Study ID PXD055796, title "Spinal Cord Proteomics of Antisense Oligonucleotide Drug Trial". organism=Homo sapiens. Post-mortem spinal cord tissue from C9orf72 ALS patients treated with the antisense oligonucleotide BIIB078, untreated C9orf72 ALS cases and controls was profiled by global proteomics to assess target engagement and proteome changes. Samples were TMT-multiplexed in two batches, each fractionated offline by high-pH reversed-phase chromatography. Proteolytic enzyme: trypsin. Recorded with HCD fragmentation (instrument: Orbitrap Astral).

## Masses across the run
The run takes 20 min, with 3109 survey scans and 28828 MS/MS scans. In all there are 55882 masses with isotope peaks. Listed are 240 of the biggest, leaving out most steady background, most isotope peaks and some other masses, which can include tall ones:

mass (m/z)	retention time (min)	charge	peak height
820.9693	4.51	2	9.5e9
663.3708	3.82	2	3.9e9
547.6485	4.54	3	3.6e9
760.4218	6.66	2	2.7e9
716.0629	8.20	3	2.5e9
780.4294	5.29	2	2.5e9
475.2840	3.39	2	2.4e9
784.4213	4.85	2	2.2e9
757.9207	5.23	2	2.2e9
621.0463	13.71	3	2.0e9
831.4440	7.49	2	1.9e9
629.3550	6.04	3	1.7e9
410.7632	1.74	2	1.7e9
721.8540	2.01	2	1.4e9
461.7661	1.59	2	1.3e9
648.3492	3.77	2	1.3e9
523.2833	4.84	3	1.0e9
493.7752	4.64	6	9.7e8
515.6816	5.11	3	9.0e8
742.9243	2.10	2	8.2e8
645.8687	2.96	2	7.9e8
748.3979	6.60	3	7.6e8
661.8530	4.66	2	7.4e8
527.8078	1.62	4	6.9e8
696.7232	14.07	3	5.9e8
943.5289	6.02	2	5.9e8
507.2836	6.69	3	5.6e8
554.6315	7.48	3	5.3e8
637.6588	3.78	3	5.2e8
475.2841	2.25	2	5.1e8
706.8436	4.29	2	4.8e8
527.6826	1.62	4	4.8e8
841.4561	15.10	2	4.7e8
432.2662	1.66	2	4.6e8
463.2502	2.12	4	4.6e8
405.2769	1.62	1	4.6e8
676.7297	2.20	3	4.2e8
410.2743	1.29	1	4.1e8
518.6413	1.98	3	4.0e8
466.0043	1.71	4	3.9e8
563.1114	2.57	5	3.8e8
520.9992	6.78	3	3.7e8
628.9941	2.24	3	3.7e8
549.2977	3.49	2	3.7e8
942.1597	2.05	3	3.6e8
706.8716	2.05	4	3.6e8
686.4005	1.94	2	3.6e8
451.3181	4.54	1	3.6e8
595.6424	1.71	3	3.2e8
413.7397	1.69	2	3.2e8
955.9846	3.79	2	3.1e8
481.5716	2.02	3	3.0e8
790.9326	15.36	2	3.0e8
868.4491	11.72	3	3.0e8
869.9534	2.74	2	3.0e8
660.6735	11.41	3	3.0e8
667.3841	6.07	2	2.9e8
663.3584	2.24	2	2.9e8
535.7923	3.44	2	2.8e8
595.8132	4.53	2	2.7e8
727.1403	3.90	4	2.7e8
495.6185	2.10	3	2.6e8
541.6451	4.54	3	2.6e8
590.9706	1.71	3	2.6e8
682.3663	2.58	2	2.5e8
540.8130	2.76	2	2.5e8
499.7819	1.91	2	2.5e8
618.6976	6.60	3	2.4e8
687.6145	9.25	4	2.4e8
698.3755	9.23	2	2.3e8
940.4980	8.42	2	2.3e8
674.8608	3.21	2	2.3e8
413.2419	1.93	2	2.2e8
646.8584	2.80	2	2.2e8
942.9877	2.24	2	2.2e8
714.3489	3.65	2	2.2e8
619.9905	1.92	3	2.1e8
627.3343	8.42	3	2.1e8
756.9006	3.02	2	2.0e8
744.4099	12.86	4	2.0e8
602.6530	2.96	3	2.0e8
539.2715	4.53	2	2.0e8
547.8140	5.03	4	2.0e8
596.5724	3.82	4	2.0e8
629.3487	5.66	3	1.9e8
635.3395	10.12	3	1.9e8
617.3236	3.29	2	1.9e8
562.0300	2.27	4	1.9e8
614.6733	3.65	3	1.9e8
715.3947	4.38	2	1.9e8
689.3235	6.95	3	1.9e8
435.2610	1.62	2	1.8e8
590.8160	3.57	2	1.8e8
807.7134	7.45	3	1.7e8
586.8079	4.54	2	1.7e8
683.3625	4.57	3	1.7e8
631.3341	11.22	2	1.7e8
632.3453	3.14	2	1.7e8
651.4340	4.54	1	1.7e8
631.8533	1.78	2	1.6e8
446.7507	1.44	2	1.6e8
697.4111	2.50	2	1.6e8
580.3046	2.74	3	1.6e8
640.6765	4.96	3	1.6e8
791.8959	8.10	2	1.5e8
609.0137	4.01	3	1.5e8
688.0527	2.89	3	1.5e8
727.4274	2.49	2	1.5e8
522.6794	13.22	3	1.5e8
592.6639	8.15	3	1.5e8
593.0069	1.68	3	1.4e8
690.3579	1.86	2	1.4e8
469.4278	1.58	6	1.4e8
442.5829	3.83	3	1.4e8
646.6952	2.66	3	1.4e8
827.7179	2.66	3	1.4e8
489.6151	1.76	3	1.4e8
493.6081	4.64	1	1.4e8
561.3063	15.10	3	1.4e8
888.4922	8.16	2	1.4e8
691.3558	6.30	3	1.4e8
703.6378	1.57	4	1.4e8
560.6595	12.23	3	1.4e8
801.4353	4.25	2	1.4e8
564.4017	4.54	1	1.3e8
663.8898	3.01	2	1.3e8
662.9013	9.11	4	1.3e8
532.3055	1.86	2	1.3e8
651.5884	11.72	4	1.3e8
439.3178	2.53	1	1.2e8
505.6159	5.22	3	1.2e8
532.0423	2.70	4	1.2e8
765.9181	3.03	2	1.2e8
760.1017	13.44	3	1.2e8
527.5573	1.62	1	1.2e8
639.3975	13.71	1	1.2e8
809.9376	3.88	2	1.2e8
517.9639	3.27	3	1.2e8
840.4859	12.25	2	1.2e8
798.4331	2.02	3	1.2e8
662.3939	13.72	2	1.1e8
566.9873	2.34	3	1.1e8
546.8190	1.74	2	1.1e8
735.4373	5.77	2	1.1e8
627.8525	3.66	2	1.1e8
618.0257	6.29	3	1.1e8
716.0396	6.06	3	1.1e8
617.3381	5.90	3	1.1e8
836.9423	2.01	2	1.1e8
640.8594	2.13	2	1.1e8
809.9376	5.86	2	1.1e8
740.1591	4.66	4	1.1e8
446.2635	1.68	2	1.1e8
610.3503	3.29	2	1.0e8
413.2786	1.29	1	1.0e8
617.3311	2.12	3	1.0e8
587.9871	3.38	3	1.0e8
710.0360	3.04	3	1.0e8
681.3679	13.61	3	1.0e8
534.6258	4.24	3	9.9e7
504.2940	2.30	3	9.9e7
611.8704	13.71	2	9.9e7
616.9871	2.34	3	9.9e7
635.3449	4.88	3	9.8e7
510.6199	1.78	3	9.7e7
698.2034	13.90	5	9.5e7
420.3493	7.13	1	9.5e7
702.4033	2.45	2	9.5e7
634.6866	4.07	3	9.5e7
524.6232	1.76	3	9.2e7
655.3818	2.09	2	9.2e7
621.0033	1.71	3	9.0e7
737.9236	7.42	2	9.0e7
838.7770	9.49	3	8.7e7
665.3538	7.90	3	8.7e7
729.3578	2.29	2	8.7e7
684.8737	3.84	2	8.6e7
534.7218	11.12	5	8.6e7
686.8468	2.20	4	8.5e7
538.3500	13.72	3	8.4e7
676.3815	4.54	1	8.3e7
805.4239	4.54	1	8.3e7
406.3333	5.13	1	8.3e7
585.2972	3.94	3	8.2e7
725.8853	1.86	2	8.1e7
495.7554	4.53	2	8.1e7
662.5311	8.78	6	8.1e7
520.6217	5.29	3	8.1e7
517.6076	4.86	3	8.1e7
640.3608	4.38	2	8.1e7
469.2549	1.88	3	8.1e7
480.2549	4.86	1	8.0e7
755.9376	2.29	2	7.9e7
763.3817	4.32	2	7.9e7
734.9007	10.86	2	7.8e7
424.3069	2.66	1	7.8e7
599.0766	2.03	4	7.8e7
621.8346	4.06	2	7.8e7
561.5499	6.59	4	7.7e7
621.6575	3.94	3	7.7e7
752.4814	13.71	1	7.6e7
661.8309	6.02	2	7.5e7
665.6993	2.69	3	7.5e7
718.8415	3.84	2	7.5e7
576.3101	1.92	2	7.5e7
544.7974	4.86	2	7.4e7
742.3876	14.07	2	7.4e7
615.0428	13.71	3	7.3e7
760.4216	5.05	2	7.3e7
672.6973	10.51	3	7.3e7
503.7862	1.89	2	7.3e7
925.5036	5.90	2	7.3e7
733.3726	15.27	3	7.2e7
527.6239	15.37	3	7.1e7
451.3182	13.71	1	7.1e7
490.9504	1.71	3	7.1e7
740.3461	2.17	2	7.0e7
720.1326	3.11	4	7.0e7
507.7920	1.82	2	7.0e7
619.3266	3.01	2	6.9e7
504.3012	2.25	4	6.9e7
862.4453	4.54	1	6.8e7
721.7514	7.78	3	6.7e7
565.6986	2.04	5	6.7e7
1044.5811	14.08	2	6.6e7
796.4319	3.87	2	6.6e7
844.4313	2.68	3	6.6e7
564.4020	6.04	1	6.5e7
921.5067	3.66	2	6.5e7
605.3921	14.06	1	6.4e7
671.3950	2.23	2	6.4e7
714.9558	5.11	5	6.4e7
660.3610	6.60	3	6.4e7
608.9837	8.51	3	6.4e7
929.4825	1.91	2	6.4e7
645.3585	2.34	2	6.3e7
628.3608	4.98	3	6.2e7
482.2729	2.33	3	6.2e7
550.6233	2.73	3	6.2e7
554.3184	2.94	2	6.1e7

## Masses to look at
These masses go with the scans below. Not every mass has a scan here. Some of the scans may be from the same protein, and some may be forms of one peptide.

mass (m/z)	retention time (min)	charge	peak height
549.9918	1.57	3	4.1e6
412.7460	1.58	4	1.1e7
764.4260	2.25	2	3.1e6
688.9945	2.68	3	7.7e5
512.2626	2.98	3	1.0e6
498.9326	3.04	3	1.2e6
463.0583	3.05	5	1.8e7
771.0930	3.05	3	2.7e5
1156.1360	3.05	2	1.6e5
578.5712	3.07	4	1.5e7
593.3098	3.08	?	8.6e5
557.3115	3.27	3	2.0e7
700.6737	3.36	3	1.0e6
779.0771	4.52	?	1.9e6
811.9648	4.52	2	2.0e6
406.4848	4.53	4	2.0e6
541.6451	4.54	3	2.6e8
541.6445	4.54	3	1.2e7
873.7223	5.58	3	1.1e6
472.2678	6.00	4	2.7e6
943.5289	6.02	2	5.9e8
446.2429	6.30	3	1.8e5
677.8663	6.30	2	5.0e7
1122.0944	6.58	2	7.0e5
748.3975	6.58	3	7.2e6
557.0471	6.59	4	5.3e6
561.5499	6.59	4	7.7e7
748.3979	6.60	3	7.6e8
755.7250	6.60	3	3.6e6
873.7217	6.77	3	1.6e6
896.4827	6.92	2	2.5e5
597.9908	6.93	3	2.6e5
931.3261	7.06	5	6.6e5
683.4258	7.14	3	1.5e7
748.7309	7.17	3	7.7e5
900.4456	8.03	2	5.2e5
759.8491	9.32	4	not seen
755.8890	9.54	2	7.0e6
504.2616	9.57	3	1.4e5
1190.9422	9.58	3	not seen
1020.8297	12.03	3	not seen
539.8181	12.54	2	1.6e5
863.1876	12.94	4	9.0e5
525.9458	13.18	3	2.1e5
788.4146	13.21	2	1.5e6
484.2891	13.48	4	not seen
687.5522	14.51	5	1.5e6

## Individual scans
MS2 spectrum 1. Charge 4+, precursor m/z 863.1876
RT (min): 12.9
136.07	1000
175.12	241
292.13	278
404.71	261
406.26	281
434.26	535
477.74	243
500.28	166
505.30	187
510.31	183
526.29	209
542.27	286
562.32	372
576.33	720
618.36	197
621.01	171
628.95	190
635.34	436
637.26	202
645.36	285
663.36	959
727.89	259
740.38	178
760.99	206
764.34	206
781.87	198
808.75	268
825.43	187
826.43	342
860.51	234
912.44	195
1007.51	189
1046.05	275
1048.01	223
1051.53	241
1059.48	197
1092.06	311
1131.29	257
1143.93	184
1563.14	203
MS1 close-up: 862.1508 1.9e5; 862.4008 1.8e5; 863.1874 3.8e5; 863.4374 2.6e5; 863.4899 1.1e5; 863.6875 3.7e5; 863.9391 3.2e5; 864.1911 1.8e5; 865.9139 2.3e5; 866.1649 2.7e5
Marked peaks: 136.07 [imm(Y)]; 175.12 [y1]; 292.13 [internal-YQ]; 406.26 [a1]; 434.26 [b1]; 505.30 [b2]; 576.33 [b3]; 635.34 [y8 2+]; 637.26 [y5]; 645.36 [b4-H2O]; 663.36 [b4]; 727.89 [y10 2+]; 826.43 [b5]; 912.44 [y13-H2O 2+]; 1048.01 [y15-NH3 2+]; 1092.06 [y16 2+]
Best hit: (tmtpro)-EAASYQEALAR(cit)LEEEGQSLK(tmtpro)DEM(ox)AR
ID confidence: 35%
From: Glial fibrillary acidic protein (GFAP, P14136), if the peptide is right

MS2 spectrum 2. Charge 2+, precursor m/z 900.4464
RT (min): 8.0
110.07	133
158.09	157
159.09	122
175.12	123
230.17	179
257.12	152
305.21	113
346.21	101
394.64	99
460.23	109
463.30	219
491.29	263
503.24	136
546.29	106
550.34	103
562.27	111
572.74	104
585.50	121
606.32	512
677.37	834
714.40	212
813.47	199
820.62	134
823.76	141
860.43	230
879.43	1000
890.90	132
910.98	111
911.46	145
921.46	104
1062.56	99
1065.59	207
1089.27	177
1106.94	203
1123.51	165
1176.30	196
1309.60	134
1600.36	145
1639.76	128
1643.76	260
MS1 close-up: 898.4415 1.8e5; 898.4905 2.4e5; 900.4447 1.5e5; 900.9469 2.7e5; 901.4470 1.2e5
Marked peaks: 158.09 [y1-NH3]; 159.09 [imm(W)]; 175.12 [y1]; 257.12 [internal-QQ]; 305.21 [cleaved tag]; 463.30 [a1]; 491.29 [b1]; 606.32 [b2]; 677.37 [y5]; 879.43 [y7]; 921.46 [b5]; 1123.51 [b7]; 1309.60 [y11]
Best hit: (tmtpro)-WDISDSDVQQFR
ID confidence: 90%
From: Collagen alpha-1(XIV) chain (COL14A1, Q05707)

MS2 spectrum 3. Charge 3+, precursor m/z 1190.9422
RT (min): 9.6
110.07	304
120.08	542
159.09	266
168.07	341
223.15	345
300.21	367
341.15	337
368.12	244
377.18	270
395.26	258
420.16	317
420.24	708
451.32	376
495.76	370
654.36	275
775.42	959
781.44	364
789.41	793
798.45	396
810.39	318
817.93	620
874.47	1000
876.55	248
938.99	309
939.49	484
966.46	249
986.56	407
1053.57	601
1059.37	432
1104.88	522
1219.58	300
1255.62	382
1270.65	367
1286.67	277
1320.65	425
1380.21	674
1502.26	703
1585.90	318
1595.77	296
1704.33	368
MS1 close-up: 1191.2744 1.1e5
Marked peaks: 110.07 [imm(H)]; 120.08 [imm(F)]; 341.15 [internal-PEN]; 420.24 [b1]; 451.32 [y1]; 781.44 [y4]; 789.41 [b13 2+]; 817.93 [b14 2+]; 874.47 [b15 2+]; 938.99 [b16 2+]; 939.49 [b16 2+ 13C]; 1320.65 [y22-NH3 2+]
Best hit: (tmtpro)-DPVQVAAPSDHGVGIEPVFPENTENSEK(tmtpro)
ID confidence: 90%
From: Tripeptidyl-peptidase 2 (TPP2, P29144)

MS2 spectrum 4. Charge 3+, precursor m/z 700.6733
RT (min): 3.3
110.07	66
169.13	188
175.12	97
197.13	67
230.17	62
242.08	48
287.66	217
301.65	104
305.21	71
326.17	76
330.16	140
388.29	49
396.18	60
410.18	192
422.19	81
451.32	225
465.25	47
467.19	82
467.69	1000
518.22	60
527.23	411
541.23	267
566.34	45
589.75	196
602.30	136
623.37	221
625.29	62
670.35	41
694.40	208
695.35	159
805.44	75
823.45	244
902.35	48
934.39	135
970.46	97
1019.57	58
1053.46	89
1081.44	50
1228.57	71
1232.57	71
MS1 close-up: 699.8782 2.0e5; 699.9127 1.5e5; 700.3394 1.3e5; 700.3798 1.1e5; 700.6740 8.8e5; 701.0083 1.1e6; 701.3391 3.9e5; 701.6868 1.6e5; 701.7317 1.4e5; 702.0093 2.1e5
Marked peaks: 110.07 [imm(H)]; 169.13 [internal-PV-CO]; 197.13 [internal-PV]; 301.65 [b2 2+]; 305.21 [cleaved tag]; 326.17 [internal-PVE]; 330.16 [b3 2+]; 410.18 [b4 2+]; 451.32 [y1]; 465.25 [b1]; 467.69 [b5 2+]; 541.23 [b6 2+]; 566.34 [y2]; 589.75 [b7 2+]; 602.30 [b2]; 623.37 [y3]; 694.40 [y4]; 805.44 [y5-H2O]; 823.45 [y5]; 934.39 [b5]; 1019.57 [y7]; 1053.46 [a6]; 1081.44 [b6]
Best hit: (tmtpro)-C(cam)HGC(cam)DFPVEAGDK(tmtpro)
ID confidence: 99%
From: LIM domain-binding protein 3 (LDB3, O75112)

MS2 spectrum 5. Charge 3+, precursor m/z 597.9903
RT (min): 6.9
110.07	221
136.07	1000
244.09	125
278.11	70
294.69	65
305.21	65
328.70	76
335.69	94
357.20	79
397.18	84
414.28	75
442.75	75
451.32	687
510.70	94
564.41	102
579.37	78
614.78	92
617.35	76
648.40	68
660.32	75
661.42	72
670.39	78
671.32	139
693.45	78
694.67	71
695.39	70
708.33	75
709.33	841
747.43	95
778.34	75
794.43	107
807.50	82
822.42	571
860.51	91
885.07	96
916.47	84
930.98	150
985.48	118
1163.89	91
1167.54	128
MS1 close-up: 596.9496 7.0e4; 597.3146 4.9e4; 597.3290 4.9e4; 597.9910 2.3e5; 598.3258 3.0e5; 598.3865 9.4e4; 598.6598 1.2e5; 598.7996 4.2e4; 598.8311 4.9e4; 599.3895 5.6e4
Marked peaks: 136.07 [imm(Y)]; 244.09 [internal-NE]; 278.11 [internal-YN]; 305.21 [cleaved tag]; 451.32 [y1]; 564.41 [y2]; 693.45 [y3]; 709.33 [b4]; 807.50 [y4]; 822.42 [b5]; 985.48 [b6]
Best hit: (tmtpro)-DSSDIYNELK(tmtpro)
ID confidence: 99%
From: Tripeptidyl-peptidase 2 (TPP2, P29144)

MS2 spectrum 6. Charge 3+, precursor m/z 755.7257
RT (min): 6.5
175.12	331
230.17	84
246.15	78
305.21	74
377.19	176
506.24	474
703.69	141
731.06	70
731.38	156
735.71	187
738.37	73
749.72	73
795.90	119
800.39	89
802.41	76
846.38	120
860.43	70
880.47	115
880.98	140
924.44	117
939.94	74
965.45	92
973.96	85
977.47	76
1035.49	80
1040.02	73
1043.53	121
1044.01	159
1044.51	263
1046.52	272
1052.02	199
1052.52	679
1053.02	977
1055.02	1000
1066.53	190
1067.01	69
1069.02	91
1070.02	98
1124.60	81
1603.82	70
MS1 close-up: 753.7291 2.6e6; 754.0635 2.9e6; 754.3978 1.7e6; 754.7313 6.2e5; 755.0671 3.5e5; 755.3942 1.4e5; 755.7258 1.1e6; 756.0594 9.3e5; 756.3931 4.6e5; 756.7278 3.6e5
Marked peaks: 175.12 [y1]; 246.15 [y2]; 305.21 [cleaved tag]; 377.19 [y3]; 506.24 [y4]; 749.72 [precursor-H2O 3+]; 880.47 [b10 2+]; 880.98 [b10 2+ 13C]; 924.44 [y13 2+]
Best hit: (tmtpro)-LEEEGQSLK(tmtpro)DEMAR with a sodium ion in place of a proton (+21.982 Da); the site is not settled
ID confidence: 40%
From: Glial fibrillary acidic protein (GFAP, P14136), if the peptide is right

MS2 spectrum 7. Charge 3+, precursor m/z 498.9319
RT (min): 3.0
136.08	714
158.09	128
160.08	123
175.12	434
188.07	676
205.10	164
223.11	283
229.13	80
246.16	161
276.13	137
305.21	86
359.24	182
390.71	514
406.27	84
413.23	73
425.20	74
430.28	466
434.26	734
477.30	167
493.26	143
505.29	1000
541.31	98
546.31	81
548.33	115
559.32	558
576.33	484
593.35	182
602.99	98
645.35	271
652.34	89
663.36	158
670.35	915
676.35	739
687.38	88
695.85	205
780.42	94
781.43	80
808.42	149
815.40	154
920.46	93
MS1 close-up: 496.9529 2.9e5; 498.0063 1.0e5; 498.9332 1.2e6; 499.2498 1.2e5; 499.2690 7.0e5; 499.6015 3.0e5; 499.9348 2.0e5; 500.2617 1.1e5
Marked peaks: nothing assigned
Best hit: no reliable match

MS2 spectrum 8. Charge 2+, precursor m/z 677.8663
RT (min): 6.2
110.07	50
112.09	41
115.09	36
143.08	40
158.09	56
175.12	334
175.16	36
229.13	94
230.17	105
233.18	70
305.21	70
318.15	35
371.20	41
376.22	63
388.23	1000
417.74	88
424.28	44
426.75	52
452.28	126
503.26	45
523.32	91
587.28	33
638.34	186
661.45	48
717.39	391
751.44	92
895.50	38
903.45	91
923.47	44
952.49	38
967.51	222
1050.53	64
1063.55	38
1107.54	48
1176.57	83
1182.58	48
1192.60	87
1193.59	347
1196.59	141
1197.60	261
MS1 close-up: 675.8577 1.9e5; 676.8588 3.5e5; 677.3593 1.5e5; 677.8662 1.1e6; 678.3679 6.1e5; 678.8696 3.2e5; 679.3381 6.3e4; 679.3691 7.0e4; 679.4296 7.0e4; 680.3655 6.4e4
Marked peaks: 112.09 [imm(R-NH3)]; 115.09 [internal-AA-CO]; 143.08 [internal-AA]; 158.09 [y1-NH3]; 175.12 [y1]; 229.13 [y2-NH3]; 305.21 [cleaved tag]; 371.20 [y4-NH3]; 388.23 [y4]; 424.28 [a1]; 452.28 [b1]; 503.26 [y5]; 523.32 [b2]; 638.34 [b3]; 717.39 [y7]; 903.45 [y9]; 967.51 [b6]
Best hit: (tmtpro)-FADLTDAAAR
ID confidence: 99%
From: Glial fibrillary acidic protein (GFAP, P14136)

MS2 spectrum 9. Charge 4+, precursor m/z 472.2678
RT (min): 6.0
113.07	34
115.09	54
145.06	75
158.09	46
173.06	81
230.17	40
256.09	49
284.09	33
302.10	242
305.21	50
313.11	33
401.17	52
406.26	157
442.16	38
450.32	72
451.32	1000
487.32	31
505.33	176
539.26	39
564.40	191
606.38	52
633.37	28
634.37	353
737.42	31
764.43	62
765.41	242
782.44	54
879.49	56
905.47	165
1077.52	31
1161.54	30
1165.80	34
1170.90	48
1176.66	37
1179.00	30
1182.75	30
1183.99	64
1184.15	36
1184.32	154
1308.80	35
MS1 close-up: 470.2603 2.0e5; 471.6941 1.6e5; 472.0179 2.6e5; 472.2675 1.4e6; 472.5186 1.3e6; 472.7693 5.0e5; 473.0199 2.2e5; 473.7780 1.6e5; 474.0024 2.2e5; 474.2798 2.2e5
Marked peaks: 145.06 [internal-DG-CO]; 173.06 [internal-DG]; 284.09 [internal-DGE-H2O]; 302.10 [internal-DGE]; 305.21 [cleaved tag]; 401.17 [internal-DGEV]; 406.26 [b1]; 451.32 [y1]; 487.32 [b2-H2O]; 505.33 [b2]; 539.26 [b7-NH3 2+]; 564.40 [y2]; 606.38 [a3]; 634.37 [b3]; 737.42 [a4]; 765.41 [b4]; 905.47 [b5-NH3]; 1077.52 [b7-NH3]
Best hit: (tmtpro)-TVEMR(cit)DGEVIK(tmtpro)
ID confidence: 90%
From: Glial fibrillary acidic protein (GFAP, P14136)

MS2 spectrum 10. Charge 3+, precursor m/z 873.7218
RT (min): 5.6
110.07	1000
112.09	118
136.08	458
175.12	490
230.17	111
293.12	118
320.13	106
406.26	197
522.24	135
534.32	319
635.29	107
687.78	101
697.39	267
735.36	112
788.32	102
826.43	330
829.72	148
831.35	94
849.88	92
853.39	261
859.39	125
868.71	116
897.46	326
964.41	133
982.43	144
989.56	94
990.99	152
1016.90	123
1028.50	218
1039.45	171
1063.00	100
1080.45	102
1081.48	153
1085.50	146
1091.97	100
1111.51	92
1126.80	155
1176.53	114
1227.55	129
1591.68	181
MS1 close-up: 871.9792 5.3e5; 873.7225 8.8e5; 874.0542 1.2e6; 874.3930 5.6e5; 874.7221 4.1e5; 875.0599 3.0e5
Marked peaks: 110.07 [imm(H)]; 112.09 [imm(R-NH3)]; 136.08 [imm(Y)]; 175.12 [y1]; 293.12 [internal-YE]; 406.26 [b1]; 534.32 [b2]; 635.29 [y4-H2O]; 697.39 [b3]; 826.43 [b4]; 853.39 [y6]; 897.46 [b5]; 964.41 [y7-H2O]; 982.43 [y7]; 1028.50 [b6]; 1039.45 [b16-H2O 2+]; 1591.68 [y13]
Best hit: (tmtpro)-TQYEAMAS(-h2o)SNMHEAEEWYR
ID confidence: 40%
Not ruled out: (tmtpro)-TQYEAMASS(-h2o)NMHEAEEWYR [40%]; (tmtpro)-TQYEAMASSNMHE(-h2o)AEEWYR [5%]
From: Glial fibrillary acidic protein (GFAP, P14136)

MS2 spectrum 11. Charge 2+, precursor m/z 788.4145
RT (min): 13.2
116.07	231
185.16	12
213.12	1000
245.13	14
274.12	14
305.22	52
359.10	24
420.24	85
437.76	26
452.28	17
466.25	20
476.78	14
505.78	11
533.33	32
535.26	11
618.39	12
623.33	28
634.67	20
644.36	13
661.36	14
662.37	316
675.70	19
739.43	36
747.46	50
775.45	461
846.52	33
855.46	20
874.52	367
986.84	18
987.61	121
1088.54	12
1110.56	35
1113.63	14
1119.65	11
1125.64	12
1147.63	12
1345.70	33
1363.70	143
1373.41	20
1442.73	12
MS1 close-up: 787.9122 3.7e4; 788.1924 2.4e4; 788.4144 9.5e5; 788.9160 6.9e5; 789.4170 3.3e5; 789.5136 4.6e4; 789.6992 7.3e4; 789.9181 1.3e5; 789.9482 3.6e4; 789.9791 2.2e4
Marked peaks: 116.07 [y1]; 213.12 [y2]; 305.22 [cleaved tag]; 420.24 [b1]; 533.33 [b2]; 644.36 [b3-H2O]; 662.37 [b3]; 747.46 [a4]; 775.45 [b4]; 846.52 [a5]; 874.52 [b5]; 987.61 [b6]; 1147.63 [b7]; 1345.70 [b9-H2O]; 1363.70 [b9]
Best hit: (tmtpro)-DLEIVLC(cam)SEPP
ID confidence: 99%
From: Calretinin (CALB2, P22676)

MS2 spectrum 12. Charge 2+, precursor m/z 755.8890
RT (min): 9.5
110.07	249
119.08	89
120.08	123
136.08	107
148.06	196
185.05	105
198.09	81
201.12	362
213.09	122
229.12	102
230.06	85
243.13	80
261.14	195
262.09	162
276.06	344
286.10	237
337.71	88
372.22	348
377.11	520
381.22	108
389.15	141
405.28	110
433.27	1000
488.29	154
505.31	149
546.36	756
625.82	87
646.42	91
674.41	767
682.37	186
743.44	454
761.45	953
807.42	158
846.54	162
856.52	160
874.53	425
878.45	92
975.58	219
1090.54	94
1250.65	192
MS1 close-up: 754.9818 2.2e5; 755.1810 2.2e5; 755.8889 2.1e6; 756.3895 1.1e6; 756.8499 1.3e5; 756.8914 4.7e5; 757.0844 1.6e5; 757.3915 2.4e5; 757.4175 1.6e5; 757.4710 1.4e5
Marked peaks: 148.06 [y1]; 201.12 [internal-SL]; 229.12 [internal-DL]; 243.13 [y2-H2O]; 261.14 [y2]; 262.09 [internal-TC(cam)]; 276.06 [internal-C(cam)D]; 377.11 [internal-TC(cam)D]; 389.15 [internal-C(cam)DL]; 405.28 [a1]; 433.27 [b1]; 546.36 [b2]; 646.42 [a3]; 674.41 [b3]; 743.44 [b4-H2O]; 761.45 [b4]; 846.54 [a5]; 856.52 [b5-H2O]; 874.53 [b5]; 975.58 [b6]
Best hit: (tmtpro)-QLQSLTC(cam)DLE
ID confidence: 99%
From: Glial fibrillary acidic protein (GFAP, P14136)

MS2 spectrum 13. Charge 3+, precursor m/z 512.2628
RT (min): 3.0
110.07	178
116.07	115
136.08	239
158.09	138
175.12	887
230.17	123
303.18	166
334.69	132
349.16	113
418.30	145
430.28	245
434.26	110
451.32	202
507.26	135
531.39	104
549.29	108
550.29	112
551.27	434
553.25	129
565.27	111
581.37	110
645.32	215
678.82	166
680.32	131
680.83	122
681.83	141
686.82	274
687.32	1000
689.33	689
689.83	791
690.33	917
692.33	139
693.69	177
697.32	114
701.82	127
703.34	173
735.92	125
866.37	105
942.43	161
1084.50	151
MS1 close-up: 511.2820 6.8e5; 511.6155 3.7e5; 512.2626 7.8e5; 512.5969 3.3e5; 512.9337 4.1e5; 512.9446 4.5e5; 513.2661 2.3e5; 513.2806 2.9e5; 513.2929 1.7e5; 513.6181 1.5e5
Marked peaks: nothing assigned
Best hit: none found

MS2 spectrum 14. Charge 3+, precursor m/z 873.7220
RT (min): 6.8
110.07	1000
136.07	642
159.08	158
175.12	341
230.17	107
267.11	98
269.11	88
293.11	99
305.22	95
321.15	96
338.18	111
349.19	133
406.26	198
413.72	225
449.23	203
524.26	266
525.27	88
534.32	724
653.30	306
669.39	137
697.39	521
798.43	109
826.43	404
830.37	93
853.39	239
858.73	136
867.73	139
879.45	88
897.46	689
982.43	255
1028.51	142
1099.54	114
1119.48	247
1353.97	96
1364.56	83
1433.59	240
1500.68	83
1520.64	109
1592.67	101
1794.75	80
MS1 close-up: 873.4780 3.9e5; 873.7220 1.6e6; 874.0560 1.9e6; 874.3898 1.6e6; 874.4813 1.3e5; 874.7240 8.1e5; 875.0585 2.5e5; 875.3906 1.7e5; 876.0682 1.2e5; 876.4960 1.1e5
Marked peaks: 110.07 [imm(H)]; 136.07 [imm(Y)]; 175.12 [y1]; 267.11 [internal-HE]; 269.11 [internal-MH]; 293.11 [internal-YE]; 305.22 [cleaved tag]; 321.15 [y2-NH3]; 338.18 [y2]; 406.26 [b1]; 524.26 [y3]; 534.32 [b2]; 653.30 [y4]; 669.39 [a3]; 697.39 [b3]; 798.43 [a4]; 826.43 [b4]; 853.39 [y6]; 867.73 [precursor-H2O 3+]; 879.45 [b5-H2O]; 897.46 [b5]; 982.43 [y7]; 1028.51 [b6]; 1099.54 [b7]; 1119.48 [y8]; 1364.56 [y10]; 1433.59 [y11]; 1500.68 [b11]; 1520.64 [y12]
Best hit: (tmtpro)-TQYEAMASS(-h2o)NMHEAEEWYR
ID confidence: 80%
Not ruled out: (tmtpro)-TQYEAMAS(-h2o)SNMHEAEEWYR [5%]
From: Glial fibrillary acidic protein (GFAP, P14136)

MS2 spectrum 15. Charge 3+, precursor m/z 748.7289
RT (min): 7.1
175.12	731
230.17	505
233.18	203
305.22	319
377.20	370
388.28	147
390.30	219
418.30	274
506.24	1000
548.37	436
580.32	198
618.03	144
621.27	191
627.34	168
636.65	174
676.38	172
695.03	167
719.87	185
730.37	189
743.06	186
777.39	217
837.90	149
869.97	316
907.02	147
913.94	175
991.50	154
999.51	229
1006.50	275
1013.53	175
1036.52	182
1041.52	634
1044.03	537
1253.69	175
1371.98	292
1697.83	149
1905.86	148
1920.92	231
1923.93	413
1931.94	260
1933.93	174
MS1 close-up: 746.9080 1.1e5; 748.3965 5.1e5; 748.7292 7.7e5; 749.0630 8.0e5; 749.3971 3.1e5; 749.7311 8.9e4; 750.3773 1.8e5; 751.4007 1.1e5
Marked peaks: 175.12 [y1]; 305.22 [cleaved tag]; 377.20 [y3]; 390.30 [a1]; 418.30 [b1]; 506.24 [y4]; 621.27 [y5]; 627.34 [y8 2+]; 676.38 [b3]; 743.06 [precursor-NH3 3+]; 869.97 [b10 2+]; 913.94 [y13 2+]; 991.50 [b6]; 1253.69 [y8]; 1697.83 [y12]
Best hit: (tmtpro)-LEEEGQ(deam)SLK(tmtpro)DEMAR
ID confidence: 95%
From: Glial fibrillary acidic protein (GFAP, P14136)

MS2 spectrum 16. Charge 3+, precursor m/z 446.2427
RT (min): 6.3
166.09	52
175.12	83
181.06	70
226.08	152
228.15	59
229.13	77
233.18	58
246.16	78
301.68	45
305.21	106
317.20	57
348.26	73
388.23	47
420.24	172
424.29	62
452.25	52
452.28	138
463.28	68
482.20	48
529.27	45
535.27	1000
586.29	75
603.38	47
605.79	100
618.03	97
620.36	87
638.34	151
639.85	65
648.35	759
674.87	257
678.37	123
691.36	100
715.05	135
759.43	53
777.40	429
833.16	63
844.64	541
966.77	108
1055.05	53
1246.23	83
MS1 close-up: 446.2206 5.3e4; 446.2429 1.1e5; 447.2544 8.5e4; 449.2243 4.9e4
Marked peaks: 175.12 [y1]; 228.15 [y2-H2O]; 229.13 [y2-NH3]; 246.16 [y2]; 305.21 [cleaved tag]; 317.20 [y3]; 388.23 [y4]; 424.29 [a1]; 452.28 [b1]; 586.29 [y6]; 638.34 [b3]
Best hit: (tmtpro)-FADLT(-h2o)DAAAR
ID confidence: 25%
Not ruled out: (tmtpro)-FADLTD(-h2o)AAAR [15%]
From: Glial fibrillary acidic protein (GFAP, P14136), if the peptide is right

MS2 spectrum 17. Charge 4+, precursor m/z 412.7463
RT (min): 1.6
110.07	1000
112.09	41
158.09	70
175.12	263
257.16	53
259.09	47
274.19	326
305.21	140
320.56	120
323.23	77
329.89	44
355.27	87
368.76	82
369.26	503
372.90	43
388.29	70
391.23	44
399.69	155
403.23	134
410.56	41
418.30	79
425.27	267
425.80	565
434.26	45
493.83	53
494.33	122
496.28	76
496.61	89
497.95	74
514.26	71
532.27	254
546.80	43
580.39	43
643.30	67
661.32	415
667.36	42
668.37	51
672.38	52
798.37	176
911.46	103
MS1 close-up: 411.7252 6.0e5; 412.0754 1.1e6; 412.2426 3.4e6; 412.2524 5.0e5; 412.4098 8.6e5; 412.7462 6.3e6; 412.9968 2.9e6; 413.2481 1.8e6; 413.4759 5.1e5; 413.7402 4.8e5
Marked peaks: 110.07 [imm(H)]; 112.09 [imm(R-NH3)]; 158.09 [y1-NH3]; 175.12 [y1]; 257.16 [y2-NH3]; 259.09 [internal-EE]; 274.19 [y2]; 305.21 [cleaved tag]; 329.89 [b3 3+]; 369.26 [b1 2+]; 372.90 [b4 3+]; 399.69 [y6 2+]; 403.23 [y3]; 425.80 [b2 2+]; 494.33 [b3 2+]; 514.26 [y4-H2O]; 532.27 [y4]; 643.30 [y5-H2O]; 661.32 [y5]; 798.37 [y6]; 911.46 [y7]
Best hit: (tmtpro)-K(tmtpro)IHEEEVR
ID confidence: 99%
From: Glial fibrillary acidic protein (GFAP, P14136)

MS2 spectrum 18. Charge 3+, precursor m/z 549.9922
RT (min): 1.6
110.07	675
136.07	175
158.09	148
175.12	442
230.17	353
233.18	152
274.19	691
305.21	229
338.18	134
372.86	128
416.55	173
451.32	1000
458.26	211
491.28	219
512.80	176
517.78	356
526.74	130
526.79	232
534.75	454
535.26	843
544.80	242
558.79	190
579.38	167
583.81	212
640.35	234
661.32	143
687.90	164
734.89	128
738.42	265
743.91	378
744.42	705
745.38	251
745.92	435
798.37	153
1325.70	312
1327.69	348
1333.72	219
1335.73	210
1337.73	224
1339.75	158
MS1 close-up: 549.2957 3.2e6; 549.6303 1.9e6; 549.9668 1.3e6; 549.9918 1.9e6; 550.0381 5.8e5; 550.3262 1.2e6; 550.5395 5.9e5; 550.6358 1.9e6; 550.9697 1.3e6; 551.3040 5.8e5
The same neutral mass as scan 17, at another charge and at about the same time. The peaks in common include scan 17's y1, y2, y5 and y6.
Marked peaks: 110.07 [imm(H)]; 158.09 [y1-NH3]; 175.12 [y1]; 274.19 [y2]; 305.21 [cleaved tag]; 661.32 [y5]; 687.90 [b6 2+]; 798.37 [y6]
Best hit: (tmtpro)-K(tmtpro)IHEEEVR
ID confidence: 99%
From: Glial fibrillary acidic protein (GFAP, P14136)

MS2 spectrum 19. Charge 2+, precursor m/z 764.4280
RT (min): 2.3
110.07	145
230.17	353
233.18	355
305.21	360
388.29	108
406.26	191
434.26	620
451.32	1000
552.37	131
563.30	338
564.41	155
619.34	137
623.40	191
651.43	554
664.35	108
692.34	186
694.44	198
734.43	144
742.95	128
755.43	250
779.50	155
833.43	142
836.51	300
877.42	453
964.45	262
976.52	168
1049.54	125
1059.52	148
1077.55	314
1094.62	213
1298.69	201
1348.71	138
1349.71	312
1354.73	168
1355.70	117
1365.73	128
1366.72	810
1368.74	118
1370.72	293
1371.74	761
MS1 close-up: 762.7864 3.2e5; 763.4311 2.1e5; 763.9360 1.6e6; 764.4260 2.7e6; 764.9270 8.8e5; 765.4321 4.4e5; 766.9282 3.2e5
Marked peaks: 305.21 [cleaved tag]; 406.26 [a1]; 434.26 [b1]; 451.32 [y1]; 563.30 [b2]; 564.41 [y2]; 651.43 [y3]; 664.35 [a3]; 692.34 [b3]; 755.43 [precursor-H2O 2+]; 779.50 [y4]; 836.51 [y5]; 877.42 [b5]; 964.45 [b6]; 1049.54 [a7]; 1059.52 [b7-H2O]; 1077.55 [b7]; 1094.62 [y7]
Best hit: (tmtpro)-EEEGQSLK(tmtpro)
ID confidence: 99%
From: Glial fibrillary acidic protein (GFAP, P14136)

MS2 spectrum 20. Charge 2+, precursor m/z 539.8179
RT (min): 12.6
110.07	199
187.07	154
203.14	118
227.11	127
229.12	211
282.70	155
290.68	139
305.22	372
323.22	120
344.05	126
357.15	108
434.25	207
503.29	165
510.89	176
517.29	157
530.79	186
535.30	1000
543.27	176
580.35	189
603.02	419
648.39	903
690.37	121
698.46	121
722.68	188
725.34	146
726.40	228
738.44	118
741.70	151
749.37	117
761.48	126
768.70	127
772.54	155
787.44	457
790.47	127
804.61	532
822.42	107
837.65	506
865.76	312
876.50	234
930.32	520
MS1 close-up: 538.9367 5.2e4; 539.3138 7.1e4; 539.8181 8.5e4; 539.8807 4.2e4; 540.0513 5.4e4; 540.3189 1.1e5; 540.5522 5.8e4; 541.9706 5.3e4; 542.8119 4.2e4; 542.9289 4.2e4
Marked peaks: 203.14 [y2]; 305.22 [cleaved tag]; 434.25 [b1]; 517.29 [b2-H2O]; 535.30 [b2]; 648.39 [b3]; 761.48 [b4]; 876.50 [b5]
Best hit: (tmtpro)-ETLLDAI
ID confidence: 95%
From: Collagen alpha-1(XIV) chain (COL14A1, Q05707)

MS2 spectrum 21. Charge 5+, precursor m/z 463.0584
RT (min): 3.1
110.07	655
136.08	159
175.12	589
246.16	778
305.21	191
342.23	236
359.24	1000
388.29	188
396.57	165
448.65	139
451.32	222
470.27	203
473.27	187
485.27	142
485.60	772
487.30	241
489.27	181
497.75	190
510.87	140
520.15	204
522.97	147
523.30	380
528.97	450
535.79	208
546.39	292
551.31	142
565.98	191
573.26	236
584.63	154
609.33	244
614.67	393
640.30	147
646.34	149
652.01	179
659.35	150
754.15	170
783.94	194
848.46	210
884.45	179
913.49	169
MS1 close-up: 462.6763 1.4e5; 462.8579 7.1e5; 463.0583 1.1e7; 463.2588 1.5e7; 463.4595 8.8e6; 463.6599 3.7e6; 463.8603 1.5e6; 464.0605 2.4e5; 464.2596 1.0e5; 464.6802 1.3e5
Marked peaks: 110.07 [imm(H)]; 175.12 [y1]; 246.16 [y2]; 305.21 [cleaved tag]; 342.23 [b3 2+]; 359.24 [y3]; 470.27 [y4-NH3]; 485.60 [b9 3+]; 487.30 [y4]; 523.30 [b10 3+]; 535.79 [b6 2+]; 546.39 [b2]; 565.98 [b11 3+]; 848.46 [b11 2+]
Best hit: K(tmtpro)IHEEEVRELQEQLAR
ID confidence: 75%
Not ruled out: (tmtpro)-KIHEEEVRELQEQLAR [20%]
From: Glial fibrillary acidic protein (GFAP, P14136)

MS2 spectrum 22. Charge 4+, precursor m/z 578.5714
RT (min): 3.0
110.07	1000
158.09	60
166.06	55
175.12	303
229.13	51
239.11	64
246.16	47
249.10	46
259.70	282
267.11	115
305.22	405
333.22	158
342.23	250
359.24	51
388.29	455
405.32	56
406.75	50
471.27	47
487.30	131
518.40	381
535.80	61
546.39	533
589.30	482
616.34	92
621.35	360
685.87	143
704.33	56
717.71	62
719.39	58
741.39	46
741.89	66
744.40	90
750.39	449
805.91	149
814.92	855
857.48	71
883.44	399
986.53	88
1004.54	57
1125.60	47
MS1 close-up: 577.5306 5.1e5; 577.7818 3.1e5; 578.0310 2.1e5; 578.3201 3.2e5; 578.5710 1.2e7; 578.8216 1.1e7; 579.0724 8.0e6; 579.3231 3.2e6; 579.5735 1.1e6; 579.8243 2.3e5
Marked peaks: 110.07 [imm(H)]; 158.09 [y1-NH3]; 175.12 [y1]; 229.13 [y2-NH3]; 239.11 [internal-HE-CO]; 246.16 [y2]; 249.10 [internal-HE-H2O]; 267.11 [internal-HE]; 305.22 [cleaved tag]; 333.22 [b3-H2O 2+]; 342.23 [b3 2+]; 359.24 [y3]; 405.32 [a1]; 406.75 [b4 2+]; 471.27 [b5 2+]; 487.30 [y4]; 518.40 [a2]; 535.80 [b6 2+]; 546.39 [b2]; 589.30 [y14 3+]; 616.34 [y5]; 621.35 [y10 2+]; 685.87 [y11 2+]; 719.39 [b9-NH3 2+]; 741.39 [y12-H2O 2+]; 741.89 [y12-NH3 2+]; 744.40 [y6]; 750.39 [y12 2+]; 805.91 [y13-H2O 2+]; 814.92 [y13 2+]; 857.48 [y7]; 883.44 [y14 2+]; 986.53 [y8]; 1125.60 [y9-NH3]
Best hit: K(tmtpro)IHEEEVRELQEQLAR
ID confidence: 98%
From: Glial fibrillary acidic protein (GFAP, P14136)

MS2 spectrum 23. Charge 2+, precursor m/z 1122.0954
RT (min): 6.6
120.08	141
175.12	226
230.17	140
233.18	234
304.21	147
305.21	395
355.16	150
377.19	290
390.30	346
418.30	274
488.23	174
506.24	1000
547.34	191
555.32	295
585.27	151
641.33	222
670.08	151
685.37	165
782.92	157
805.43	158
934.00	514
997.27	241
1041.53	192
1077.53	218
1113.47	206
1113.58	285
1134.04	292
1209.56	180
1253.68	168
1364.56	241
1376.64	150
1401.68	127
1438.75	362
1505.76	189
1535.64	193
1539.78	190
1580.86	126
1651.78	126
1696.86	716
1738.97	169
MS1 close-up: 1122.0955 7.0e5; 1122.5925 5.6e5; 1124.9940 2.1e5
Compared with scan 15, the neutral mass is about 0.99 Da lighter. The peaks in common include that scan's b1, y1, y3, y4 and y8. Moved by the same mass: scan 15's y12 to 1696.86.
Marked peaks: 175.12 [y1]; 305.21 [cleaved tag]; 377.19 [y3]; 390.30 [a1]; 418.30 [b1]; 488.23 [y4-H2O]; 506.24 [y4]; 547.34 [b2]; 805.43 [b4]; 934.00 [b11 2+]; 1077.53 [b7]; 1113.58 [precursor-NH3 2+]; 1253.68 [y8]; 1438.75 [y10]; 1696.86 [y12]
Best hit: (tmtpro)-LEEEGQSLK(tmtpro)DEMAR
ID confidence: 99%
From: Glial fibrillary acidic protein (GFAP, P14136)

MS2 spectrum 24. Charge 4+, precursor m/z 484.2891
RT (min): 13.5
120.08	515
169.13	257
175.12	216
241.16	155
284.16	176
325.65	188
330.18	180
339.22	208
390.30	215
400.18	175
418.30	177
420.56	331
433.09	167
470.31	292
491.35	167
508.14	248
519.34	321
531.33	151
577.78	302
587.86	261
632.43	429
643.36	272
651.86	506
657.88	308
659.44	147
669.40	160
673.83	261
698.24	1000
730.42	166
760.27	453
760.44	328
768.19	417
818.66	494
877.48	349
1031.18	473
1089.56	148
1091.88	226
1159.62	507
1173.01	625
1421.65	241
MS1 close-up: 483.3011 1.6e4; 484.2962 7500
Marked peaks: 120.08 [imm(F)]; 175.12 [y1]; 390.30 [a1]; 418.30 [b1]; 491.35 [a2]; 519.34 [b2]; 632.43 [b3]; 643.36 [y11-NH3 2+]; 651.86 [y11 2+]; 730.42 [y6]; 877.48 [y7]; 1089.56 [y9-NH3]
Best hit: (tmtpro)-ITIPVQTFSNLQIR
ID confidence: 90%
From: Glial fibrillary acidic protein (GFAP, P14136)

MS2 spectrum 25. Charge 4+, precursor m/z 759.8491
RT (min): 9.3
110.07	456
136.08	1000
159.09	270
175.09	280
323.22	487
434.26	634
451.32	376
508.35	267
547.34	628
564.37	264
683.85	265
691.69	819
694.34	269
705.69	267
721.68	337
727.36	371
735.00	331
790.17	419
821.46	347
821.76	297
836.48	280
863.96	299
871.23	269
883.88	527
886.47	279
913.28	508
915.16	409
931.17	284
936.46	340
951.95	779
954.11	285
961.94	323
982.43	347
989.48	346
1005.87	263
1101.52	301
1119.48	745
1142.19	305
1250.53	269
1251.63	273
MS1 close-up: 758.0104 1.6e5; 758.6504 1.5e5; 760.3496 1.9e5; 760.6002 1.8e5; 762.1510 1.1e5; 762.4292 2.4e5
Marked peaks: 110.07 [imm(H)]; 136.08 [imm(Y)]; 159.09 [imm(W)]; 434.26 [b1]; 547.34 [b2]; 982.43 [y7]; 1119.48 [y8]; 1250.53 [y9]
Best hit: (tmtpro)-EIR(cit)TQYEAMASSNMHEAEEWYR
ID confidence: 35%
Not ruled out: (tmtpro)-EIRTQYEAMASSN(deam)MHEAEEWYR [15%]
From: Glial fibrillary acidic protein (GFAP, P14136), if the peptide is right

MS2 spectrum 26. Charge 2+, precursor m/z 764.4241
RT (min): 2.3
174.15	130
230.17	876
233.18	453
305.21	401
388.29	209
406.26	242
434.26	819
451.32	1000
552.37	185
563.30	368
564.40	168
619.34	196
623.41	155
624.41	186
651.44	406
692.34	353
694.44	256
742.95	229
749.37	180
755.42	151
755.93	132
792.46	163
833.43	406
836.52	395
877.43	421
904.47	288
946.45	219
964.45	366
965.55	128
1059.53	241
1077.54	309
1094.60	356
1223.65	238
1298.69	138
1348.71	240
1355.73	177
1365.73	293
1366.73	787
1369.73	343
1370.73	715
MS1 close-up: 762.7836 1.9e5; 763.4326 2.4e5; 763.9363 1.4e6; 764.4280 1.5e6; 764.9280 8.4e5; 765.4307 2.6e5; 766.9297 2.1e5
Same precursor as scan 19 and at about the same time. Recurring here: scan 19's b5, b6, b7, y1, y2, y3, y5 and y7.
Marked peaks: 305.21 [cleaved tag]; 406.26 [a1]; 434.26 [b1]; 451.32 [y1]; 563.30 [b2]; 564.40 [y2]; 651.44 [y3]; 692.34 [b3]; 749.37 [b4]; 755.42 [precursor-H2O 2+]; 836.52 [y5]; 877.43 [b5]; 946.45 [b6-H2O]; 964.45 [b6]; 965.55 [y6]; 1059.53 [b7-H2O]; 1077.54 [b7]; 1094.60 [y7]
Best hit: (tmtpro)-EEEGQSLK(tmtpro)
ID confidence: 99%
From: Glial fibrillary acidic protein (GFAP, P14136)

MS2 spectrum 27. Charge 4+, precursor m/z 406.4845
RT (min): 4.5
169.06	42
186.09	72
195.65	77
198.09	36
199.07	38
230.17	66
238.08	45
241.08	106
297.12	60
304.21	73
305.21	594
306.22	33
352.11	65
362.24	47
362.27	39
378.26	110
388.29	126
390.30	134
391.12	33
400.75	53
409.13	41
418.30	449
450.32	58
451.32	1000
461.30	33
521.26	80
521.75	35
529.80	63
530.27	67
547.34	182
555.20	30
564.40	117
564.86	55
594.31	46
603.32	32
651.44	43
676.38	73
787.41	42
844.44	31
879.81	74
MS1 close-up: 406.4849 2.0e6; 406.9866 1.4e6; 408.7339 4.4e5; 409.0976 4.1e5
Against scan 19, this peptide measures about 95.07 Da heavier. Recurring here: that scan's y1, y2 and y3. Shifted by that mass: that scan's b3 to 787.41 (b4 here).
Marked peaks: 169.06 [internal-E(-h2o)G]; 186.09 [internal-GQ]; 241.08 [internal-EE(-h2o)]; 297.12 [internal-E(-h2o)GQ]; 305.21 [cleaved tag]; 390.30 [a1]; 418.30 [b1]; 451.32 [y1]; 529.80 [y7-H2O 2+]; 547.34 [b2]; 564.40 [y2]; 594.31 [y8-H2O 2+]; 603.32 [y8 2+]; 651.44 [y3]; 676.38 [b3]; 787.41 [b4]; 844.44 [b5]
Best hit: (tmtpro)-LEEE(-h2o)GQSLK(tmtpro)
ID confidence: 85%
From: Glial fibrillary acidic protein (GFAP, P14136)

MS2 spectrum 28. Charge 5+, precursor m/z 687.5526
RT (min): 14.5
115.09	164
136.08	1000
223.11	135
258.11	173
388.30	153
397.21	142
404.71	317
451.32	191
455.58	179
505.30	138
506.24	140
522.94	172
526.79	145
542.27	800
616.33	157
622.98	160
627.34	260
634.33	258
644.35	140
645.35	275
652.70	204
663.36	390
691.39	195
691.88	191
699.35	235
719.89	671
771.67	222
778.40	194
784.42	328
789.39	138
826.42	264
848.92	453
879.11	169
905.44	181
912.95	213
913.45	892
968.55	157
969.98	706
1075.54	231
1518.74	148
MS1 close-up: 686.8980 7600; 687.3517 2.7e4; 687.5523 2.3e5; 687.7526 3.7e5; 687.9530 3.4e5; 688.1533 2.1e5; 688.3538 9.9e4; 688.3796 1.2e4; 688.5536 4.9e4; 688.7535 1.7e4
Marked peaks: 136.08 [imm(Y)]; 258.11 [internal-QE]; 505.30 [b2]; 506.24 [y4]; 627.34 [y8 2+]; 645.35 [b4-H2O]; 663.36 [b4]; 719.89 [y10 2+]; 784.42 [y11 2+]; 826.42 [b5]; 848.92 [y12 2+]; 913.45 [y13 2+]; 969.98 [y14 2+]
Best hit: (tmtpro)-EAASYQEALARLEEEGQSLK(tmtpro)DEMAR at M+1
ID confidence: 55%
Not ruled out: (tmtpro)-EAASYQ(deam)EALARLEEEGQSLK(tmtpro)DEMAR [35%]
From: Glial fibrillary acidic protein (GFAP, P14136)

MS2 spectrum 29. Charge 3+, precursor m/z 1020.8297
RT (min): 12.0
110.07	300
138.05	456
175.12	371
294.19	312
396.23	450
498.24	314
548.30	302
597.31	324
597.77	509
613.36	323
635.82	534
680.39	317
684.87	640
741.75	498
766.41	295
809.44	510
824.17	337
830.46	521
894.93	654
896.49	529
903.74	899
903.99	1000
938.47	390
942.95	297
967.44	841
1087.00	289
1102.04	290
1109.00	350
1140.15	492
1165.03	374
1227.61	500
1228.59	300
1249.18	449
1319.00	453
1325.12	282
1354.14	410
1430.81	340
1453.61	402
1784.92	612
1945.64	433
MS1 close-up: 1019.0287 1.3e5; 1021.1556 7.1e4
Marked peaks: 110.07 [imm(H)]; 175.12 [y1]; 498.24 [y4]; 597.31 [y5]; 680.39 [b3]; 809.44 [b4]
Best hit: (tmtpro)-EVFESM(ox)NLTAYDLSVDTLDVHADR
ID confidence: 90%
From: AMP deaminase 2 (AMPD2, Q01433)

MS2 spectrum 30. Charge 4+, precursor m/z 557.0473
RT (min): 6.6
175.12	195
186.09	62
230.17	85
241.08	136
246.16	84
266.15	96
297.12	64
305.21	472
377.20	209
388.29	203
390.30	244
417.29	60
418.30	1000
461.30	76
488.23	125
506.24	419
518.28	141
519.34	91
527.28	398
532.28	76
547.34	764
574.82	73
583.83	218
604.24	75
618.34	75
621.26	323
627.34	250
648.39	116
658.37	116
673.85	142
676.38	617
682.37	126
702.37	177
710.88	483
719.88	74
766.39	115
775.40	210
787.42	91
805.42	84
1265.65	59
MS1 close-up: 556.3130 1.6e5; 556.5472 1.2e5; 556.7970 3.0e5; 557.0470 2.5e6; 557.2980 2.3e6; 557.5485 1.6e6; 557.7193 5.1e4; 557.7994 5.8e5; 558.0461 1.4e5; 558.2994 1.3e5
Compared with scan 23, this peptide measures about 18.02 Da lighter. Shared peaks include scan 23's b1, b2, b4, y1, y3 and y4.
Marked peaks: 175.12 [y1]; 186.09 [internal-GQ]; 246.16 [y2]; 305.21 [cleaved tag]; 377.20 [y3]; 390.30 [a1]; 418.30 [b1]; 488.23 [y4-H2O]; 506.24 [y4]; 518.28 [y6-H2O 2+]; 519.34 [a2]; 527.28 [y6 2+]; 547.34 [b2]; 574.82 [y7-H2O 2+]; 583.83 [y7 2+]; 604.24 [y5-NH3]; 618.34 [y8 2+]; 621.26 [y5]; 648.39 [a3]; 658.37 [b3-H2O]; 673.85 [y9-NH3 2+]; 676.38 [b3]; 682.37 [y9 2+]; 702.37 [y10-NH3 2+]; 710.88 [y10 2+]; 766.39 [y11-H2O 2+]; 775.40 [y11 2+]; 787.42 [b4-H2O]; 805.42 [b4]
Best hit: (tmtpro)-LEEEGQS(-h2o)LK(tmtpro)DEMAR
ID confidence: 75%
Not ruled out: (tmtpro)-LEEE(-h2o)GQSLK(tmtpro)DEMAR [10%]
From: Glial fibrillary acidic protein (GFAP, P14136)

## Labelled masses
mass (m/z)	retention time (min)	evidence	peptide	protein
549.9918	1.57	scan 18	(tmtpro)-K(tmtpro)IHEEEVR	GFAP
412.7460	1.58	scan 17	(tmtpro)-K(tmtpro)IHEEEVR	GFAP
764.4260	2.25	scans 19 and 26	(tmtpro)-EEEGQSLK(tmtpro)	GFAP
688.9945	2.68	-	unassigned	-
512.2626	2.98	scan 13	unassigned	-
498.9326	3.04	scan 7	unassigned	-
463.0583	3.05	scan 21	K(tmtpro)IHEEEVRELQEQLAR (site uncertain)	GFAP
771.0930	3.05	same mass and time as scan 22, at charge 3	K(tmtpro)IHEEEVRELQEQLAR	GFAP
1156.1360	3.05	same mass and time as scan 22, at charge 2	K(tmtpro)IHEEEVRELQEQLAR	GFAP
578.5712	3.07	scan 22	K(tmtpro)IHEEEVRELQEQLAR	GFAP
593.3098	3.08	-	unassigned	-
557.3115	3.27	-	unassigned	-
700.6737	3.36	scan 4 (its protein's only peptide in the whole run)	(tmtpro)-C(cam)HGC(cam)DFPVEAGDK(tmtpro)	LDB3 (rests on one peptide)
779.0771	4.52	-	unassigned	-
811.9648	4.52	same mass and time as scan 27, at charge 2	(tmtpro)-LEEE(-h2o)GQSLK(tmtpro)	GFAP
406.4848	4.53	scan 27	(tmtpro)-LEEE(-h2o)GQSLK(tmtpro)	GFAP
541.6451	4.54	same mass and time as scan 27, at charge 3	(tmtpro)-LEEE(-h2o)GQSLK(tmtpro)	GFAP
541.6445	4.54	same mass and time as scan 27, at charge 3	(tmtpro)-LEEE(-h2o)GQSLK(tmtpro)	GFAP
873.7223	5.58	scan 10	(tmtpro)-TQYEAMAS(-h2o)SNMHEAEEWYR (site uncertain)	GFAP
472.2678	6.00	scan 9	(tmtpro)-TVEMR(cit)DGEVIK(tmtpro)	GFAP
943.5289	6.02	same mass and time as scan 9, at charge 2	(tmtpro)-TVEMR(cit)DGEVIK(tmtpro)	GFAP
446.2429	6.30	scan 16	(tmtpro)-FADLT(-h2o)DAAAR (only a guess)	GFAP, if the peptide is right
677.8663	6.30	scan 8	(tmtpro)-FADLTDAAAR	GFAP
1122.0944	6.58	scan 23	(tmtpro)-LEEEGQSLK(tmtpro)DEMAR	GFAP
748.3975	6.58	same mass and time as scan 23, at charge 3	(tmtpro)-LEEEGQSLK(tmtpro)DEMAR	GFAP
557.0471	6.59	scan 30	(tmtpro)-LEEEGQS(-h2o)LK(tmtpro)DEMAR (site uncertain)	GFAP
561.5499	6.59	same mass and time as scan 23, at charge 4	(tmtpro)-LEEEGQSLK(tmtpro)DEMAR	GFAP
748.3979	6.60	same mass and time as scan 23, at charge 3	(tmtpro)-LEEEGQSLK(tmtpro)DEMAR	GFAP
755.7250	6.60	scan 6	(tmtpro)-LEEEGQSLK(tmtpro)DEMAR + a sodium ion in place of a proton (+21.982 Da) (site open) (only a guess)	GFAP, if the peptide is right
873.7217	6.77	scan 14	(tmtpro)-TQYEAMASS(-h2o)NMHEAEEWYR (site uncertain)	GFAP
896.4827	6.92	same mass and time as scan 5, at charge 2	(tmtpro)-DSSDIYNELK(tmtpro)	TPP2
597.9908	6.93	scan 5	(tmtpro)-DSSDIYNELK(tmtpro)	TPP2
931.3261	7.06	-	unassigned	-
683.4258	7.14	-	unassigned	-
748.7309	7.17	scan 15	(tmtpro)-LEEEGQ(deam)SLK(tmtpro)DEMAR	GFAP
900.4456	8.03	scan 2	(tmtpro)-WDISDSDVQQFR	COL14A1
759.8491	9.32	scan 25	(tmtpro)-EIR(cit)TQYEAMASSNMHEAEEWYR (only a guess)	GFAP, if the peptide is right
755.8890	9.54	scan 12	(tmtpro)-QLQSLTC(cam)DLE	GFAP
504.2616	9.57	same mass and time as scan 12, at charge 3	(tmtpro)-QLQSLTC(cam)DLE	GFAP
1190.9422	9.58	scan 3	(tmtpro)-DPVQVAAPSDHGVGIEPVFPENTENSEK(tmtpro)	TPP2
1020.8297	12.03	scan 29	(tmtpro)-EVFESM(ox)NLTAYDLSVDTLDVHADR	AMPD2
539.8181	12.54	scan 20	(tmtpro)-ETLLDAI	COL14A1
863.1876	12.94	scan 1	(tmtpro)-EAASYQEALAR(cit)LEEEGQSLK(tmtpro)DEM(ox)AR (only a guess)	GFAP, if the peptide is right
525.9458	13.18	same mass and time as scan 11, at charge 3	(tmtpro)-DLEIVLC(cam)SEPP	CALB2
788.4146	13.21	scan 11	(tmtpro)-DLEIVLC(cam)SEPP	CALB2
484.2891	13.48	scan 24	(tmtpro)-ITIPVQTFSNLQIR	GFAP
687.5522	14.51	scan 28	(tmtpro)-EAASYQEALARLEEEGQSLK(tmtpro)DEMAR at M+1 (uncertain)	GFAP

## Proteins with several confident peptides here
- Scans 2 and 20: 2 peptides of Collagen alpha-1(XIV) chain (COL14A1, Q05707). These scans cover residues 755-766 and 1094-1100 of its 1796 residues.
- Scans 3 and 5: 2 peptides of Tripeptidyl-peptidase 2 (TPP2, P29144). These scans cover residues 537-564 and 1037-1046 of its 1249 residues.
- Scans 8, 9, 10, 12, 14, 15, 17, 18, 19, 21, 22, 23, 24, 26, 27, 28 and 30: 11 peptides of Glial fibrillary acidic protein (GFAP, P14136). These scans cover residues 202-217, 240-258, 261-270, 288-297, 320-344, 377-390 and 412-422 of its 432 residues. Scans 1, 6, 16 and 25 may belong here too.